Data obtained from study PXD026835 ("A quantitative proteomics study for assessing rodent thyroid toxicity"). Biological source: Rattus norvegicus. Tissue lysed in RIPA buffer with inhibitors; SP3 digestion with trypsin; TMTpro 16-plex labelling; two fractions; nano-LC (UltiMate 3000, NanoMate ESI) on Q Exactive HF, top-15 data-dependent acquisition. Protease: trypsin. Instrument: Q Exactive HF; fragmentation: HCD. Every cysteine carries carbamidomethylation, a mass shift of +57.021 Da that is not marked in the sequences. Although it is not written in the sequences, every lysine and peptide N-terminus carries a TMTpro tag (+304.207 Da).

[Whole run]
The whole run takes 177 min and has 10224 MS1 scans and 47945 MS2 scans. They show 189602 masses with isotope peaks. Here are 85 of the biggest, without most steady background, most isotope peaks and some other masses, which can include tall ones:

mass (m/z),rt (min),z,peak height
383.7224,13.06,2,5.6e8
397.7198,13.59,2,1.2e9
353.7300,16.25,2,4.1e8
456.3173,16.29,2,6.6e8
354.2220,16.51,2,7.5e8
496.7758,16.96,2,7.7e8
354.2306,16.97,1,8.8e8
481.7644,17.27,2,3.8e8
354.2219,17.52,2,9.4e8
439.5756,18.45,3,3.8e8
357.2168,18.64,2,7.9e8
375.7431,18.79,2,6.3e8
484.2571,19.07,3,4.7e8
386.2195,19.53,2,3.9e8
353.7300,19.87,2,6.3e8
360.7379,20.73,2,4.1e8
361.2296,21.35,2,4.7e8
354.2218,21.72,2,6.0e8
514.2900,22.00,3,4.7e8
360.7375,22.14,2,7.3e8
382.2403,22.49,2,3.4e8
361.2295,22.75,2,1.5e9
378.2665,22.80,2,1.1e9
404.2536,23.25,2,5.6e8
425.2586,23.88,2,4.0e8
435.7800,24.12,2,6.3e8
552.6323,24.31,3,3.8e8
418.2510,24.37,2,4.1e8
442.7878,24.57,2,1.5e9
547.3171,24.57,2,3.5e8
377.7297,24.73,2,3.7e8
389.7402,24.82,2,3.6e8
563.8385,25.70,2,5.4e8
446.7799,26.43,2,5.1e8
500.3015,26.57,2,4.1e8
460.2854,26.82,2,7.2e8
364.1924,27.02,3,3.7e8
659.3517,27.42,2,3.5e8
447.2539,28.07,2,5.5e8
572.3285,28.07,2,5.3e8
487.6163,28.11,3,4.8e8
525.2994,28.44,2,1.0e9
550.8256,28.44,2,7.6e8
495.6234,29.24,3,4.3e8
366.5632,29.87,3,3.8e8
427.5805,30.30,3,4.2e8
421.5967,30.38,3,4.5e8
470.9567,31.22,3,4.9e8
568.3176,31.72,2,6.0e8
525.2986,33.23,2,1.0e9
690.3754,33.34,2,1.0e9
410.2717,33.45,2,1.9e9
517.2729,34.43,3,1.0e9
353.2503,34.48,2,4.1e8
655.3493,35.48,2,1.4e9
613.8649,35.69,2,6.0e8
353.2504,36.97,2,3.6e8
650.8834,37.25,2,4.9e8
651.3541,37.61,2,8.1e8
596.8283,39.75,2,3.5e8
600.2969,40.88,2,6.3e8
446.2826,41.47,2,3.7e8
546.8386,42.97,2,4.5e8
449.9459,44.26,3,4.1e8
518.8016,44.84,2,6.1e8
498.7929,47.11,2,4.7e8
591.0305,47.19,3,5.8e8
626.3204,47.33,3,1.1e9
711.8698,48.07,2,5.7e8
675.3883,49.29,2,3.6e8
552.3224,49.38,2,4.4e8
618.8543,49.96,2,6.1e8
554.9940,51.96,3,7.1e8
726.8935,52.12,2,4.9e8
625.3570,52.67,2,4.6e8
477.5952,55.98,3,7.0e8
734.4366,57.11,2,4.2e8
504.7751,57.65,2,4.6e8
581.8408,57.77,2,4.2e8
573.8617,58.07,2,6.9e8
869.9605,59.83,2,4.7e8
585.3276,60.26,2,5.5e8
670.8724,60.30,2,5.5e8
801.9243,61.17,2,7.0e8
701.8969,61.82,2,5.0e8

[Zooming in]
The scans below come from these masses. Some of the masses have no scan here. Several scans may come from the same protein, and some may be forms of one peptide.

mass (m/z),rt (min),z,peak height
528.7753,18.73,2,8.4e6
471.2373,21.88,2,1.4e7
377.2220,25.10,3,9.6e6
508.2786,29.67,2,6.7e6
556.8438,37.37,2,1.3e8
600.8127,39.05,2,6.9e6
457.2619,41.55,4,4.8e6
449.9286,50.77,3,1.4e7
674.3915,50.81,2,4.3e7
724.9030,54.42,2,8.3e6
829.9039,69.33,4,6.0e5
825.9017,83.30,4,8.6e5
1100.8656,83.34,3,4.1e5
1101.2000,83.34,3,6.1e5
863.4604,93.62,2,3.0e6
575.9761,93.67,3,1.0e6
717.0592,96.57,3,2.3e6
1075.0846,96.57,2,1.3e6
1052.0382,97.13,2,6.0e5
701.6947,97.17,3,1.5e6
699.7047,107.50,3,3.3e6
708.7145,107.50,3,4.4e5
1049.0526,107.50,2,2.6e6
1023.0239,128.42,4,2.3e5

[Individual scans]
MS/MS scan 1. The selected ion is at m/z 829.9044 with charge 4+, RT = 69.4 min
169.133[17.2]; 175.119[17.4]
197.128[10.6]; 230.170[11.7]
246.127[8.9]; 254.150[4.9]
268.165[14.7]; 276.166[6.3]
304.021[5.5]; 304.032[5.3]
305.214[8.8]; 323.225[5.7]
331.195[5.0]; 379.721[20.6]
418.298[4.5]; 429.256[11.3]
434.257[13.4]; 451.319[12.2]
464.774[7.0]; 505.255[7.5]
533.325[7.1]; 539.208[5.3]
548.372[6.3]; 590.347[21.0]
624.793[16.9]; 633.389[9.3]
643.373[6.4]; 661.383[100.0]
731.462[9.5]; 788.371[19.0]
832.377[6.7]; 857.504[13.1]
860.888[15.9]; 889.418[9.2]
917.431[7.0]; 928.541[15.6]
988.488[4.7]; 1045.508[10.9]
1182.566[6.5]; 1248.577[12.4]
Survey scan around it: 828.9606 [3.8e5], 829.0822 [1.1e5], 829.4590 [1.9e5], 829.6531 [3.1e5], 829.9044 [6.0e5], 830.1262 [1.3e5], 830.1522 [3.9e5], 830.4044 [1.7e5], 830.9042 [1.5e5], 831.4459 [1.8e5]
Peptide matches:
  EVGAPVAVTM[Oxidation]CIGPEGDMHGVTPGECAVR (weak, 50%)
  EVGAPVAVTMCIGPEGDM[Oxidation]HGVTPGECAVR (weak, 40%)
Too few site-determining ions to place the modification firmly.
Matched peaks (best match): 169.133 -> int PV-CO, 175.119 -> y1, 197.128 -> int PV, 268.165 -> int APV, 305.214 -> intact tag, 434.257 -> b1, 505.255 -> y4, 533.325 -> b2, 590.347 -> b3, 633.389 -> a4, 643.373 -> b4-H2O, 661.383 -> b4, 788.371 -> y7, 857.504 -> b6, 889.418 -> y8, 928.541 -> b7, 988.488 -> y9, 1045.508 -> y10, 1182.566 -> y11

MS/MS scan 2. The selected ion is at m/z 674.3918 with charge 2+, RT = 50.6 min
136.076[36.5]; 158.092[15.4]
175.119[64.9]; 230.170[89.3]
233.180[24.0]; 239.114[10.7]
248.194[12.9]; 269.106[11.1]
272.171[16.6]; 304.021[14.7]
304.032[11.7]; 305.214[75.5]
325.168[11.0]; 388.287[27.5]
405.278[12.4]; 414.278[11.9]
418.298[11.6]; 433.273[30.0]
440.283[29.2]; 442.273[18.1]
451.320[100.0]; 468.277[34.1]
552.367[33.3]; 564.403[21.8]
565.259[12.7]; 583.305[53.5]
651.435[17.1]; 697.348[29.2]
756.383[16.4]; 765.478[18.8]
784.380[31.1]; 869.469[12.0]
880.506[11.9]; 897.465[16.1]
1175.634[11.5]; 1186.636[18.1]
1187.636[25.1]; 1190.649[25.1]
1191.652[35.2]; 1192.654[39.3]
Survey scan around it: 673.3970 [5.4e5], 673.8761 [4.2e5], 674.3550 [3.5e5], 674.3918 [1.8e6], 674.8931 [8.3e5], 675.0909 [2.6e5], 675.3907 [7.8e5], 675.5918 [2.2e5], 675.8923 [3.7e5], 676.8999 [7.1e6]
Peptide matches:
  QLHTEFLR (strong, 90%)
Matched peaks: 158.092 -> y1-NH3, 175.119 -> y1, 305.214 -> intact tag, 405.278 -> a1, 433.273 -> b1

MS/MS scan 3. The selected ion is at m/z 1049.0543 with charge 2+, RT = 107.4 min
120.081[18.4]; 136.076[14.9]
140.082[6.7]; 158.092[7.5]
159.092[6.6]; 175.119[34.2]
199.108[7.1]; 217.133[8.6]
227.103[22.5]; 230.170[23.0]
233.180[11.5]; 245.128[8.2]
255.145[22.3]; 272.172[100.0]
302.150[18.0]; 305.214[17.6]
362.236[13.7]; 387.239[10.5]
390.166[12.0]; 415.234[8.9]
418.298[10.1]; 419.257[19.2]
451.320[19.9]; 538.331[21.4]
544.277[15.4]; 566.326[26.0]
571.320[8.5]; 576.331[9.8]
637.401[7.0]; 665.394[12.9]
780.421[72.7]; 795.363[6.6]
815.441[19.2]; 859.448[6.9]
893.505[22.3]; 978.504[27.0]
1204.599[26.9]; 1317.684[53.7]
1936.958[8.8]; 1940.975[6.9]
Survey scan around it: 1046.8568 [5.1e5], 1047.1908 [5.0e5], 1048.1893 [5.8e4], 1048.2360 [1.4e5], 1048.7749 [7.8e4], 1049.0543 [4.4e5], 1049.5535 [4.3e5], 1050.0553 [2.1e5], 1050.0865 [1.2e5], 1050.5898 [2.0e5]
Peptide matches:
  GGFVDLPEYPFGLEPR (very strong, 99%)
Matched peaks: 120.081 -> immonium F, 136.076 -> immonium Y, 158.092 -> y1-NH3, 175.119 -> y1, 199.108 -> int PE-CO, 217.133 -> int PF-CO, 227.103 -> int PE, 245.128 -> int PF, 255.145 -> y2-NH3, 272.172 -> y2, 302.150 -> int PFG, 305.214 -> intact tag, 362.236 -> b1, 390.166 -> int PEY, 415.234 -> int PFGL, 419.257 -> b2, 538.331 -> a3, 544.277 -> int PFGLE, 566.326 -> b3, 571.320 -> y5, 637.401 -> a4, 665.394 -> b4, 780.421 -> b5, 815.441 -> y7, 893.505 -> b6, 978.504 -> y8, 1204.599 -> y10, 1317.684 -> y11

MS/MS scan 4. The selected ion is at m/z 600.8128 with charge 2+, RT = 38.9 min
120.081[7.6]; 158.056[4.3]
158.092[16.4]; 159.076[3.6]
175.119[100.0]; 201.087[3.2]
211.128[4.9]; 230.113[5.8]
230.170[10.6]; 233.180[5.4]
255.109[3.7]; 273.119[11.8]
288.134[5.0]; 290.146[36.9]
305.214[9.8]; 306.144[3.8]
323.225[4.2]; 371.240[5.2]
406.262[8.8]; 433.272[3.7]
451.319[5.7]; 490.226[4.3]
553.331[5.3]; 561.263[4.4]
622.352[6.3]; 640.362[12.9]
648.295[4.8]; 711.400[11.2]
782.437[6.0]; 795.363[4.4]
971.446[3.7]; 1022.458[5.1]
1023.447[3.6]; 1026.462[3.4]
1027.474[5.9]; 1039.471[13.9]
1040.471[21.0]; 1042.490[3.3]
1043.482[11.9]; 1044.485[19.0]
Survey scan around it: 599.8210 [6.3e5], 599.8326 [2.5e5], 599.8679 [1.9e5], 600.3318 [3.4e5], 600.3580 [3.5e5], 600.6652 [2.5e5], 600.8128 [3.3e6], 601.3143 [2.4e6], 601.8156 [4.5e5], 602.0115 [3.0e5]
Peptide matches:
  TFSAAEDR (very strong, 99%)
Matched peaks: 120.081 -> immonium F, 158.092 -> y1-NH3, 159.076 -> int SA, 175.119 -> y1, 201.087 -> int AE, 230.113 -> int SAA, 273.119 -> y2-NH3, 288.134 -> int FSA-H2O, 290.146 -> y2, 305.214 -> intact tag, 306.144 -> int FSA, 406.262 -> b1, 490.226 -> y4, 553.331 -> b2, 561.263 -> y5, 622.352 -> b3-H2O, 640.362 -> b3, 648.295 -> y6, 711.400 -> b4, 782.437 -> b5, 795.363 -> y7

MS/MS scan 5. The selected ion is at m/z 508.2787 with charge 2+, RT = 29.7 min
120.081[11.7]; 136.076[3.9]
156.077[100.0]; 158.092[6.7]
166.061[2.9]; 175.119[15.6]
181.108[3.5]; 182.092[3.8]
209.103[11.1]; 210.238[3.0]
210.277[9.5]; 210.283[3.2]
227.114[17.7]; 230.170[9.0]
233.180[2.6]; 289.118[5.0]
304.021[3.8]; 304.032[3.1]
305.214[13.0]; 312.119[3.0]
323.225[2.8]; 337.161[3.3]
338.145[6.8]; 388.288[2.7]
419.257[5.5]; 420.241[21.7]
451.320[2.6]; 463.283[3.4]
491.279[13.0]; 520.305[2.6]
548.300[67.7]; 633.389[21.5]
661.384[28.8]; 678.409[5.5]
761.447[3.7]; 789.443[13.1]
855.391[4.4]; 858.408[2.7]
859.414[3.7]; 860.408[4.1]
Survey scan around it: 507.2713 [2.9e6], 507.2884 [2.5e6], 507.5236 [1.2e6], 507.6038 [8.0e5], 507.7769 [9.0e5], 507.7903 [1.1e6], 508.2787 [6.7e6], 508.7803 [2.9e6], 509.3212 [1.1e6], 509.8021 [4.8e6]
Peptide matches:
  DAGLQAH (very strong, 99%)
Matched peaks: 156.077 -> y1, 209.103 -> y2-H2O, 227.114 -> y2, 305.214 -> intact tag, 337.161 -> y3-H2O, 338.145 -> y3-NH3, 420.241 -> b1, 463.283 -> a2, 491.279 -> b2, 520.305 -> a3, 548.300 -> b3, 633.389 -> a4, 661.384 -> b4, 761.447 -> a5, 789.443 -> b5

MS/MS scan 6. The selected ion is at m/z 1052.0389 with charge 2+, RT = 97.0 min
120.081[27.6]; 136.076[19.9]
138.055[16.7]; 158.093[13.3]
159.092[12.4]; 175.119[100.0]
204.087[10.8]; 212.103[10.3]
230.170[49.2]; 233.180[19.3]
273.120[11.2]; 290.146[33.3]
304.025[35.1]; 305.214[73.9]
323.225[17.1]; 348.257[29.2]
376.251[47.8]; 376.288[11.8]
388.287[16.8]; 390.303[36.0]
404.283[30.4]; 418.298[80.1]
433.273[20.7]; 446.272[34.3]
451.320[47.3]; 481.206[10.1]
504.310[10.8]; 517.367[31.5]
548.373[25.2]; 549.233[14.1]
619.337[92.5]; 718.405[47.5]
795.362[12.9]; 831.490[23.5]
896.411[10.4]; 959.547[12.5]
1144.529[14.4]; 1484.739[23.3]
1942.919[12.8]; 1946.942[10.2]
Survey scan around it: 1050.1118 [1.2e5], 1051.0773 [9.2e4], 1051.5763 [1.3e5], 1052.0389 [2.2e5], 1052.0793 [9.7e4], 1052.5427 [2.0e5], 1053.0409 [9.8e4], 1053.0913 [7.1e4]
Compared with scan 4, the neutral mass is about 902.45 Da heavier. Shared peaks include scan 4's y1, y2 and y7.
Peptide matches:
  AGADVLQTFTFSAAEDR (very strong, 99%)
Matched peaks: 120.081 -> immonium F, 158.093 -> y1-NH3, 175.119 -> y1, 273.120 -> y2-NH3, 290.146 -> y2, 305.214 -> intact tag, 348.257 -> a1, 376.251 -> b1, 433.273 -> b2, 504.310 -> b3, 619.337 -> b4, 718.405 -> b5, 795.362 -> y7, 831.490 -> b6, 896.411 -> y8, 959.547 -> b7, 1144.529 -> y10, 1484.739 -> y13

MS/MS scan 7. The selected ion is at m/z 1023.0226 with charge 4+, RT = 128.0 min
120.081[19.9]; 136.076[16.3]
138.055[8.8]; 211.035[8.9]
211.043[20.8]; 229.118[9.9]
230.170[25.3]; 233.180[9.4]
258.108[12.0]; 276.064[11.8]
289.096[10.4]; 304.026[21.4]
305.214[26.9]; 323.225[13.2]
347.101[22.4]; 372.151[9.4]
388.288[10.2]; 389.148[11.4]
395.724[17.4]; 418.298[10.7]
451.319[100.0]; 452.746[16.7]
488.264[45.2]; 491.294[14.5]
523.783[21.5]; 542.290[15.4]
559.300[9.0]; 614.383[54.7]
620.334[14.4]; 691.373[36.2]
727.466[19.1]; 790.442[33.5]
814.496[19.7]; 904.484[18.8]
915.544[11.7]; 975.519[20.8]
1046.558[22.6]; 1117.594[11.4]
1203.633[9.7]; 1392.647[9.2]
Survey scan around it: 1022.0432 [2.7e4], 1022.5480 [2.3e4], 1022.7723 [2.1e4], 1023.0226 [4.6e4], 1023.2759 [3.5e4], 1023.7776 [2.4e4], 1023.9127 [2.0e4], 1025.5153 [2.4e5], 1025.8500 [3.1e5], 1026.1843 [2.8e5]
Peptide matches:
  WEAVNAAACDLAQEVADGGAALVAGGICQTSLYK at M+1 (strong, 85%)
Matched peaks: 136.076 -> immonium Y, 229.118 -> int DL, 258.108 -> int QE, 276.064 -> int CD, 289.096 -> int CQ, 305.214 -> intact tag, 347.101 -> int ACD, 389.148 -> int CDL, 451.319 -> y1, 491.294 -> b1, 614.383 -> y2, 620.334 -> b2, 691.373 -> b3, 727.466 -> y3, 790.442 -> b4, 814.496 -> y4, 904.484 -> b5, 915.544 -> y5, 975.519 -> b6, 1046.558 -> b7, 1117.594 -> b8, 1203.633 -> y7, 1392.647 -> b10

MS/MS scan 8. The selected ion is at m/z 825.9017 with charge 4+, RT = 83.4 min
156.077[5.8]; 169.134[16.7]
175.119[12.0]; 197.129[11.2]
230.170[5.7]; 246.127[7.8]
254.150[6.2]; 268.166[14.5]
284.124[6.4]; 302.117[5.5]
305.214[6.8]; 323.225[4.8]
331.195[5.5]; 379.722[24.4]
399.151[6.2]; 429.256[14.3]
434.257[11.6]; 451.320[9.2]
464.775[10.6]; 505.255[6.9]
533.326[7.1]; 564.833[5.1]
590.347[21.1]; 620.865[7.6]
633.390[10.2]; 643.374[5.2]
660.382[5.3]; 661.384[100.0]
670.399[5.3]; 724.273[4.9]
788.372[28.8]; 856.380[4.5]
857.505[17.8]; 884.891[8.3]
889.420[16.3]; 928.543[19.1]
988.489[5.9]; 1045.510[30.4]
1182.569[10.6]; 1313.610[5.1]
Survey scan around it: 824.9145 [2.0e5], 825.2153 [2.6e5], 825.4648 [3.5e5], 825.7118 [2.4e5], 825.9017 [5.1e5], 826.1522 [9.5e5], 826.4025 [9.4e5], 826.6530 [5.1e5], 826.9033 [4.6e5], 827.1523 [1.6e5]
Peptide matches:
  EVGAPVAVTMCIGPEGDMHGVTPGECAVR (very strong, 99%)
Matched peaks: 169.134 -> int PV-CO, 175.119 -> y1, 197.129 -> int PV, 268.166 -> int APV, 284.124 -> int GPE, 305.214 -> intact tag, 399.151 -> int PEGD, 434.257 -> b1, 505.255 -> y4, 533.326 -> b2, 590.347 -> b3, 633.390 -> a4, 643.374 -> b4-H2O, 661.384 -> b4, 788.372 -> y7, 856.380 -> y16++, 857.505 -> b6, 884.891 -> y17++, 889.420 -> y8, 928.543 -> b7, 988.489 -> y9, 1045.510 -> y10, 1182.569 -> y11, 1313.610 -> y12

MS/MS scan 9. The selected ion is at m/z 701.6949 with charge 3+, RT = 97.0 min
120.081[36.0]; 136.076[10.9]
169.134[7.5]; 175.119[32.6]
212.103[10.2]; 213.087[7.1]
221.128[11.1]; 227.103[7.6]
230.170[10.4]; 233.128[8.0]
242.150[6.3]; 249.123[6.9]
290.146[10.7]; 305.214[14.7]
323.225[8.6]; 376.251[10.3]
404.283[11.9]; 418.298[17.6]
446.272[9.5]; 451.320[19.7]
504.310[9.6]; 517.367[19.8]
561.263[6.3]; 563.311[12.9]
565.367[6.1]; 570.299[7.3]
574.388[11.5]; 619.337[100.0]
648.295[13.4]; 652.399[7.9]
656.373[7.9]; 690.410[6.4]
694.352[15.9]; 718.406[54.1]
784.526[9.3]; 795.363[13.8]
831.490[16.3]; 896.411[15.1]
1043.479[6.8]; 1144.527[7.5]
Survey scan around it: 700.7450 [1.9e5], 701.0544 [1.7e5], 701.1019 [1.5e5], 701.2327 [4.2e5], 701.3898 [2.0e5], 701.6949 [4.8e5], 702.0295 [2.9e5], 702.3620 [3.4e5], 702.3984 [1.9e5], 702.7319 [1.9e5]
Same neutral mass as scan 6, in a different charge state and at about the same time. The peaks in common include that scan's b4, b5, b6, y1, y2, y7, y8 and y10.
Peptide matches:
  AGADVLQTFTFSAAEDR (very strong, 99%)
Matched peaks: 120.081 -> immonium F, 175.119 -> y1, 221.128 -> int TF-CO, 242.150 -> int LQ, 249.123 -> int TF, 290.146 -> y2, 305.214 -> intact tag, 376.251 -> b1, 504.310 -> b3, 561.263 -> y5, 619.337 -> b4, 648.295 -> y6, 690.410 -> a5, 718.406 -> b5, 795.363 -> y7, 831.490 -> b6, 896.411 -> y8, 1043.479 -> y9, 1144.527 -> y10

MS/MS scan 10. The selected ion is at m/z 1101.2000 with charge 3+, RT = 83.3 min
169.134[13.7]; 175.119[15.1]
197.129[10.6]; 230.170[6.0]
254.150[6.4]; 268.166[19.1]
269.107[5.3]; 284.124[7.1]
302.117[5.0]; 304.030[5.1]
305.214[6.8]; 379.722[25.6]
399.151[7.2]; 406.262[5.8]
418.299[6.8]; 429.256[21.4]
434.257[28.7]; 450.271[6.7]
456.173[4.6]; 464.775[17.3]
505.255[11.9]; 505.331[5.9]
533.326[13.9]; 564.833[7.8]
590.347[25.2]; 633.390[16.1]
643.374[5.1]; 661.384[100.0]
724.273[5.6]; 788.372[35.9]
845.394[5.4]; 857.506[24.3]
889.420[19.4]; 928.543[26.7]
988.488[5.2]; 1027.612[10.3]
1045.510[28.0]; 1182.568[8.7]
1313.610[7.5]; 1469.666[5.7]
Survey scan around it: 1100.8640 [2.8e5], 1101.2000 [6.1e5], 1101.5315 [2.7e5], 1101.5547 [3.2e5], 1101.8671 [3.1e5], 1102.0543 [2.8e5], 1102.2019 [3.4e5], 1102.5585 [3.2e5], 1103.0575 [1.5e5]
Peptide matches:
  EVGAPVAVTMCIGPEGDMHGVTPGECAVR at M+1 (very strong, 99%)
Matched peaks: 169.134 -> int PV-CO, 175.119 -> y1, 197.129 -> int PV, 268.166 -> int APV, 269.107 -> int MH, 284.124 -> int GPE, 305.214 -> intact tag, 399.151 -> int PEGD, 406.262 -> a1, 434.257 -> b1, 505.255 -> y4, 505.331 -> a2, 533.326 -> b2, 590.347 -> b3, 633.390 -> a4, 643.374 -> b4-H2O, 661.384 -> b4, 788.372 -> y7, 857.506 -> b6, 889.420 -> y8, 928.543 -> b7, 988.488 -> y9, 1027.612 -> b8, 1045.510 -> y10, 1182.568 -> y11, 1313.610 -> y12

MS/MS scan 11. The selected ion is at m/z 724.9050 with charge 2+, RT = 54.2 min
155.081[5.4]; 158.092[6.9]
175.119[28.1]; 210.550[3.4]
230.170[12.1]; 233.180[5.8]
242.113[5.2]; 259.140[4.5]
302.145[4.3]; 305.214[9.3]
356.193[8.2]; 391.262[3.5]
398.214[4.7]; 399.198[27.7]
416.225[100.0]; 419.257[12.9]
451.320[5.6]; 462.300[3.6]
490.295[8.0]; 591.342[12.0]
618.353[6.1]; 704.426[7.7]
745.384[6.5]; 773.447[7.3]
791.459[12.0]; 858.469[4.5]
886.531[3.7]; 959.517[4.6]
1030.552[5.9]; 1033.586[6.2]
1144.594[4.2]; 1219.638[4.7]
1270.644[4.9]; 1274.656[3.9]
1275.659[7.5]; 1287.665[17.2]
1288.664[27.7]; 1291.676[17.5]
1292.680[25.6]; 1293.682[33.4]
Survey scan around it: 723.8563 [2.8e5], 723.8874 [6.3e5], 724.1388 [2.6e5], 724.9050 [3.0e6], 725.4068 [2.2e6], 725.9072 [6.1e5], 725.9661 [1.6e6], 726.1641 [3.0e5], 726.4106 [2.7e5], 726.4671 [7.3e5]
Peptide matches:
  AGANIIGVNCR (weak, 40%)
  NESGVQLIER (very weak, 10%)
Another sequence also explains some of the peaks.
Matched peaks (best match): 158.092 -> y1-NH3, 175.119 -> y1, 305.214 -> intact tag, 356.193 -> int GANI, 416.225 -> y7++, 618.353 -> b4

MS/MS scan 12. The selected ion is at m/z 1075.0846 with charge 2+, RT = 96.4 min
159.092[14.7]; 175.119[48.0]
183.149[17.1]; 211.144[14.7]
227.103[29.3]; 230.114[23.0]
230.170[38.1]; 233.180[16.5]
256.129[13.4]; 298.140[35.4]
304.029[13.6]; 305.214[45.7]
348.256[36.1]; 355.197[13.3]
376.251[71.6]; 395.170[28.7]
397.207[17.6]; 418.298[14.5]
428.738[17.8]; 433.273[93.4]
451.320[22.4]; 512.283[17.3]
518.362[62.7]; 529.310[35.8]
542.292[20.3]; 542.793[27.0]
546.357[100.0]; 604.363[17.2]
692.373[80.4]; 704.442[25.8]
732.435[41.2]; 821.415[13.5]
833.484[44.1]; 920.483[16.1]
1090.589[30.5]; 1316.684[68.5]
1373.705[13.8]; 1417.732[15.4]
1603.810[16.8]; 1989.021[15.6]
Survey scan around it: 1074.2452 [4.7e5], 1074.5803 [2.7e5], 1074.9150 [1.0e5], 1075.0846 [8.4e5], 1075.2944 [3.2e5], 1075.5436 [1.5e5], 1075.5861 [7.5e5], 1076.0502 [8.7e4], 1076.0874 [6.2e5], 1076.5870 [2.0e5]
Peptide matches:
  AGLWTPEAVVEYPSAVR (very strong, 99%)
Matched peaks: 159.092 -> immonium W, 175.119 -> y1, 227.103 -> int PE, 256.129 -> int PSA, 298.140 -> int PEA, 305.214 -> intact tag, 348.256 -> a1, 355.197 -> int PSAV, 376.251 -> b1, 397.207 -> int PEAV, 433.273 -> b2, 512.283 -> y5-NH3, 518.362 -> a3, 529.310 -> y5, 546.357 -> b3, 692.373 -> y6, 704.442 -> a4, 732.435 -> b4, 821.415 -> y7, 833.484 -> b5, 920.483 -> y8, 1090.589 -> y10, 1316.684 -> y12, 1417.732 -> y13, 1603.810 -> y14

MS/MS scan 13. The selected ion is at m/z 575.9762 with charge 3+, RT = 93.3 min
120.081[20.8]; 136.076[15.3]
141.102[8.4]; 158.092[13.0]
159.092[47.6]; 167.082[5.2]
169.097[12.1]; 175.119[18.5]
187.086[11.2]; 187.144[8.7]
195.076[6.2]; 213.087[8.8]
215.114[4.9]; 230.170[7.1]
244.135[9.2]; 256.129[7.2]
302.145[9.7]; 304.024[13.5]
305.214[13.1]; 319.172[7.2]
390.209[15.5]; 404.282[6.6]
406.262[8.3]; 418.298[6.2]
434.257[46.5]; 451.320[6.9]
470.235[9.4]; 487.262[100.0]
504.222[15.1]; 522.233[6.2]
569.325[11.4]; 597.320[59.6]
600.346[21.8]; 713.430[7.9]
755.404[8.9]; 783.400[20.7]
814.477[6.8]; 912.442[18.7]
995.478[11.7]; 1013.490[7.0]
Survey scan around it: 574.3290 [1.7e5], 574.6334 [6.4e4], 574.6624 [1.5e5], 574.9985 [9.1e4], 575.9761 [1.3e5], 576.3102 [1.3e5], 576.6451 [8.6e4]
Peptide matches:
  EYWETLLPASGR (very strong, 99%)
Matched peaks: 136.076 -> immonium Y, 141.102 -> int PA-CO, 158.092 -> y1-NH3, 159.092 -> immonium W, 169.097 -> int PA, 175.119 -> y1, 215.114 -> y2-NH3, 244.135 -> y5++, 256.129 -> int PAS, 302.145 -> y3-NH3, 305.214 -> intact tag, 319.172 -> y3, 390.209 -> y4, 406.262 -> a1, 434.257 -> b1, 470.235 -> y5-NH3, 487.262 -> y5, 569.325 -> a2, 597.320 -> b2, 600.346 -> y6, 713.430 -> y7, 755.404 -> a3, 783.400 -> b3, 814.477 -> y8, 912.442 -> b4, 995.478 -> b5-H2O, 1013.490 -> b5

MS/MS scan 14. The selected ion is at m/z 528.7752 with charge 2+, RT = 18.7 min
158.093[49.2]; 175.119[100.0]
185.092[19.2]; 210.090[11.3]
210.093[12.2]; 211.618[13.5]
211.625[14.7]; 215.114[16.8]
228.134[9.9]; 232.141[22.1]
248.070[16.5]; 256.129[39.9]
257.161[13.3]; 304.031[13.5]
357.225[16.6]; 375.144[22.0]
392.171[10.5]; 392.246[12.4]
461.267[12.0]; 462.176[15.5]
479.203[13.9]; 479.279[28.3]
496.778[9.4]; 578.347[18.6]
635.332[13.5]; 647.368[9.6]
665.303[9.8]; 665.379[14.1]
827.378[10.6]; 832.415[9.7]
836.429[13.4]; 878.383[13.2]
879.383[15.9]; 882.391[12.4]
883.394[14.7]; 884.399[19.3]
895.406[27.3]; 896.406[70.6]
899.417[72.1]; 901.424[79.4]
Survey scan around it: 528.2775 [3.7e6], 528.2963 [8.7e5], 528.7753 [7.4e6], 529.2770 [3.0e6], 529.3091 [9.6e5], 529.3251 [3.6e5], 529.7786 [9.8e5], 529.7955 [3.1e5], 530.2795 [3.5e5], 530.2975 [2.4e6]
Peptide matches:
  SSVSCGR (weak, 60%)
  SSVCSGR (very weak, 10%)
These differ by one swap of neighbours.
Matched peaks (best match): 158.093 -> y1-NH3, 175.119 -> y1, 215.114 -> y2-NH3, 232.141 -> y2, 375.144 -> y3-NH3, 392.171 -> y3, 392.246 -> b1, 461.267 -> b2-H2O, 462.176 -> y4-NH3, 479.203 -> y4, 479.279 -> b2, 578.347 -> b3, 647.368 -> b4-H2O, 665.303 -> y6, 665.379 -> b4

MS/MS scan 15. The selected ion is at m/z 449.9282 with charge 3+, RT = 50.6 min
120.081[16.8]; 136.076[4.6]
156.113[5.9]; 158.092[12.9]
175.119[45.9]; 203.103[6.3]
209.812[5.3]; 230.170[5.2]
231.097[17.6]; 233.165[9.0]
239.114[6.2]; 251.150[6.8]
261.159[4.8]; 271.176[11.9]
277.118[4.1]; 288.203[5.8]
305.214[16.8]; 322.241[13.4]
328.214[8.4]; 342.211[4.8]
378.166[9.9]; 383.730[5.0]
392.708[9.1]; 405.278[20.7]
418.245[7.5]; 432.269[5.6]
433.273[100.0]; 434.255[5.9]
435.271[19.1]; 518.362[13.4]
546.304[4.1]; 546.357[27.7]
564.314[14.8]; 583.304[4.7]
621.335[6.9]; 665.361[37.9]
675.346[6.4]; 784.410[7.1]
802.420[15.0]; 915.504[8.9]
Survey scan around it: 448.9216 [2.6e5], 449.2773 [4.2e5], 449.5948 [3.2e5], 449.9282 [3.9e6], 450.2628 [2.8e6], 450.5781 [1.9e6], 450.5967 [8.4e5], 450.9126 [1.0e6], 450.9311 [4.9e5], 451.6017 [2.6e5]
Peptide matches:
  QLHTEFLR (very strong, 99%)
Matched peaks: 120.081 -> immonium F, 158.092 -> y1-NH3, 175.119 -> y1, 203.103 -> int TE-CO, 231.097 -> int TE, 233.165 -> int FL-CO, 239.114 -> int HT, 251.150 -> int LH, 261.159 -> int FL, 271.176 -> y2-NH3, 277.118 -> int EF, 288.203 -> y2, 305.214 -> intact tag, 342.211 -> b3++, 378.166 -> int TEF, 383.730 -> b4-H2O++, 392.708 -> y6-H2O++, 405.278 -> a1, 418.245 -> y3-NH3, 433.273 -> b1, 435.271 -> y3, 518.362 -> a2, 546.304 -> y4-H2O, 546.357 -> b2, 564.314 -> y4, 665.361 -> y5, 784.410 -> y6-H2O, 802.420 -> y6, 915.504 -> y7

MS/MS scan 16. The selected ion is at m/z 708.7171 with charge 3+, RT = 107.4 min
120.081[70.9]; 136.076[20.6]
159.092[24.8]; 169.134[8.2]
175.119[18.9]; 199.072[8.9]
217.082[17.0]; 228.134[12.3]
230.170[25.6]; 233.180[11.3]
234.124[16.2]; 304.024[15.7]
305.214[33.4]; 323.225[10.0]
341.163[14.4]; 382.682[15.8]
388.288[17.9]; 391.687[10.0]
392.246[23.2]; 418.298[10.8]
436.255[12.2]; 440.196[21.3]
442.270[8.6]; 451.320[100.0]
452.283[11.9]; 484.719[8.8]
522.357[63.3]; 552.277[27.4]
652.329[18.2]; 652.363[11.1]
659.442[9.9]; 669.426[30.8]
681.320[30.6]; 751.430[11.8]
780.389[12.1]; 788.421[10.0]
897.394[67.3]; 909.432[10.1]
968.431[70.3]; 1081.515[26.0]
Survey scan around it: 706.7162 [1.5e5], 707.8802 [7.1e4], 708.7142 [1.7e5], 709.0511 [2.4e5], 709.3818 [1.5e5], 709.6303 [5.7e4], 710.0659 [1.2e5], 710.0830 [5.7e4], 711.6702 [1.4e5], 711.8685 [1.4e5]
Peptide matches:
  SCETDALINFFAK (very strong, 99%)
Matched peaks: 120.081 -> immonium F, 199.072 -> int TD-H2O, 217.082 -> int TD, 228.134 -> int IN, 305.214 -> intact tag, 392.246 -> b1, 451.320 -> y1, 522.357 -> y2, 552.277 -> b2, 669.426 -> y3, 681.320 -> b3, 897.394 -> b5, 968.431 -> b6, 1081.515 -> b7
Further peaks fit a co-eluting peptide: MTDQEAIQDLWQWR [z=3] - 175.119 -> y1, 652.329 -> b3, 780.389 -> b4, 788.421 -> y5, 909.432 -> b5

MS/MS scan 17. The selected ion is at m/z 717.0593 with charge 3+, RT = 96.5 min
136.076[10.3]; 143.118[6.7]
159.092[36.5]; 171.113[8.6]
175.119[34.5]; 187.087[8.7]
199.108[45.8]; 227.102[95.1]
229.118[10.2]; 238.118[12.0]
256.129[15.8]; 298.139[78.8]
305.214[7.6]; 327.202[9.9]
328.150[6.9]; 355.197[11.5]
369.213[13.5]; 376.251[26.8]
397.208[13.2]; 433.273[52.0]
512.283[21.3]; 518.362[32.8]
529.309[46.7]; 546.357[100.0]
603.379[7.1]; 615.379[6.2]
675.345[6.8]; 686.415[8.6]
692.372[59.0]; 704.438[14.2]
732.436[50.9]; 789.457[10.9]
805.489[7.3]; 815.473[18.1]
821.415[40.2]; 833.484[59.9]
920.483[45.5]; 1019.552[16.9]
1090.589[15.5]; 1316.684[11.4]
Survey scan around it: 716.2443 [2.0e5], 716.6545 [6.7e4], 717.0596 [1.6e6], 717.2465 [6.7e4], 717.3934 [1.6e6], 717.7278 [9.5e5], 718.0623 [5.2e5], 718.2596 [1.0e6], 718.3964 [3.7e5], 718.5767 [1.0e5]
Same neutral mass as scan 12, in a different charge state and at about the same time. The peaks in common include scan 12's b5, y1, y5, y6, y7, y8, y10 and y12.
Peptide matches:
  AGLWTPEAVVEYPSAVR (very strong, 99%)
Matched peaks: 136.076 -> immonium Y, 143.118 -> int GL-CO, 159.092 -> immonium W, 171.113 -> int GL, 175.119 -> y1, 199.108 -> int TP, 227.102 -> int PE, 229.118 -> int VE, 238.118 -> int PSA-H2O, 256.129 -> int PSA, 298.139 -> int PEA, 305.214 -> intact tag, 328.150 -> int TPE, 355.197 -> int PSAV, 376.251 -> b1, 397.208 -> int PEAV, 433.273 -> b2, 512.283 -> y5-NH3, 518.362 -> a3, 529.309 -> y5, 546.357 -> b3, 675.345 -> y6-NH3, 692.372 -> y6, 704.438 -> a4, 732.436 -> b4, 805.489 -> a5, 815.473 -> b5-H2O, 821.415 -> y7, 833.484 -> b5, 920.483 -> y8, 1019.552 -> y9, 1090.589 -> y10, 1316.684 -> y12

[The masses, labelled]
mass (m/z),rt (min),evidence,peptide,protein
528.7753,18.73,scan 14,SSVSCGR (uncertain),-
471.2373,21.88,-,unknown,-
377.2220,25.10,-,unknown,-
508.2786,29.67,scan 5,DAGLQAH,Bhmt2
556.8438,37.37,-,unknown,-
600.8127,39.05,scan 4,TFSAAEDR,Bhmt2
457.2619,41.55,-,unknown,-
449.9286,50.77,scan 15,QLHTEFLR,Bhmt2
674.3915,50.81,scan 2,QLHTEFLR,Bhmt2
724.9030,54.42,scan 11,AGANIIGVNCR (only a guess),"Bhmt2, if the peptide is right"
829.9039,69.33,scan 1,EVGAPVAVTM[Oxidation]CIGPEGDMHGVTPGECAVR (site uncertain),Bhmt2
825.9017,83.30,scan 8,EVGAPVAVTMCIGPEGDMHGVTPGECAVR,Bhmt2
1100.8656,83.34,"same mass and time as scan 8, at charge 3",EVGAPVAVTMCIGPEGDMHGVTPGECAVR,Bhmt2
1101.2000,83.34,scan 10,EVGAPVAVTMCIGPEGDMHGVTPGECAVR at M+1,Bhmt2
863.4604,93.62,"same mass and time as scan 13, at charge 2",EYWETLLPASGR,Bhmt2
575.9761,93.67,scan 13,EYWETLLPASGR,Bhmt2
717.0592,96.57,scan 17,AGLWTPEAVVEYPSAVR,Bhmt2
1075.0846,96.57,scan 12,AGLWTPEAVVEYPSAVR,Bhmt2
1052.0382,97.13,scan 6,AGADVLQTFTFSAAEDR,Bhmt2
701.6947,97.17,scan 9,AGADVLQTFTFSAAEDR,Bhmt2
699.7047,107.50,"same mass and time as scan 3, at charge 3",GGFVDLPEYPFGLEPR,Bhmt2
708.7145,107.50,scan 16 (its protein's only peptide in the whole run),SCETDALINFFAK,"SEC24 homolog D, COPII coat complex component (A0A8I6AII2) (rests on one peptide)"
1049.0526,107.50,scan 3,GGFVDLPEYPFGLEPR,Bhmt2
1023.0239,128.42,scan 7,WEAVNAAACDLAQEVADGGAALVAGGICQTSLYK at M+1,Bhmt2

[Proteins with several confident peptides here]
- Scans 1, 2, 3, 4, 5, 6, 7, 8, 9, 10, 12, 13, 15 and 17: 9 peptides of S-methylmethionine--homocysteine S-methyltransferase BHMT2 (Bhmt2, Q68FT5). These scans cover residues 41-82, 87-120, 167-195, 228-234, 250-265 and 341-352 of its 363 residues. Scan 11 may belong here too.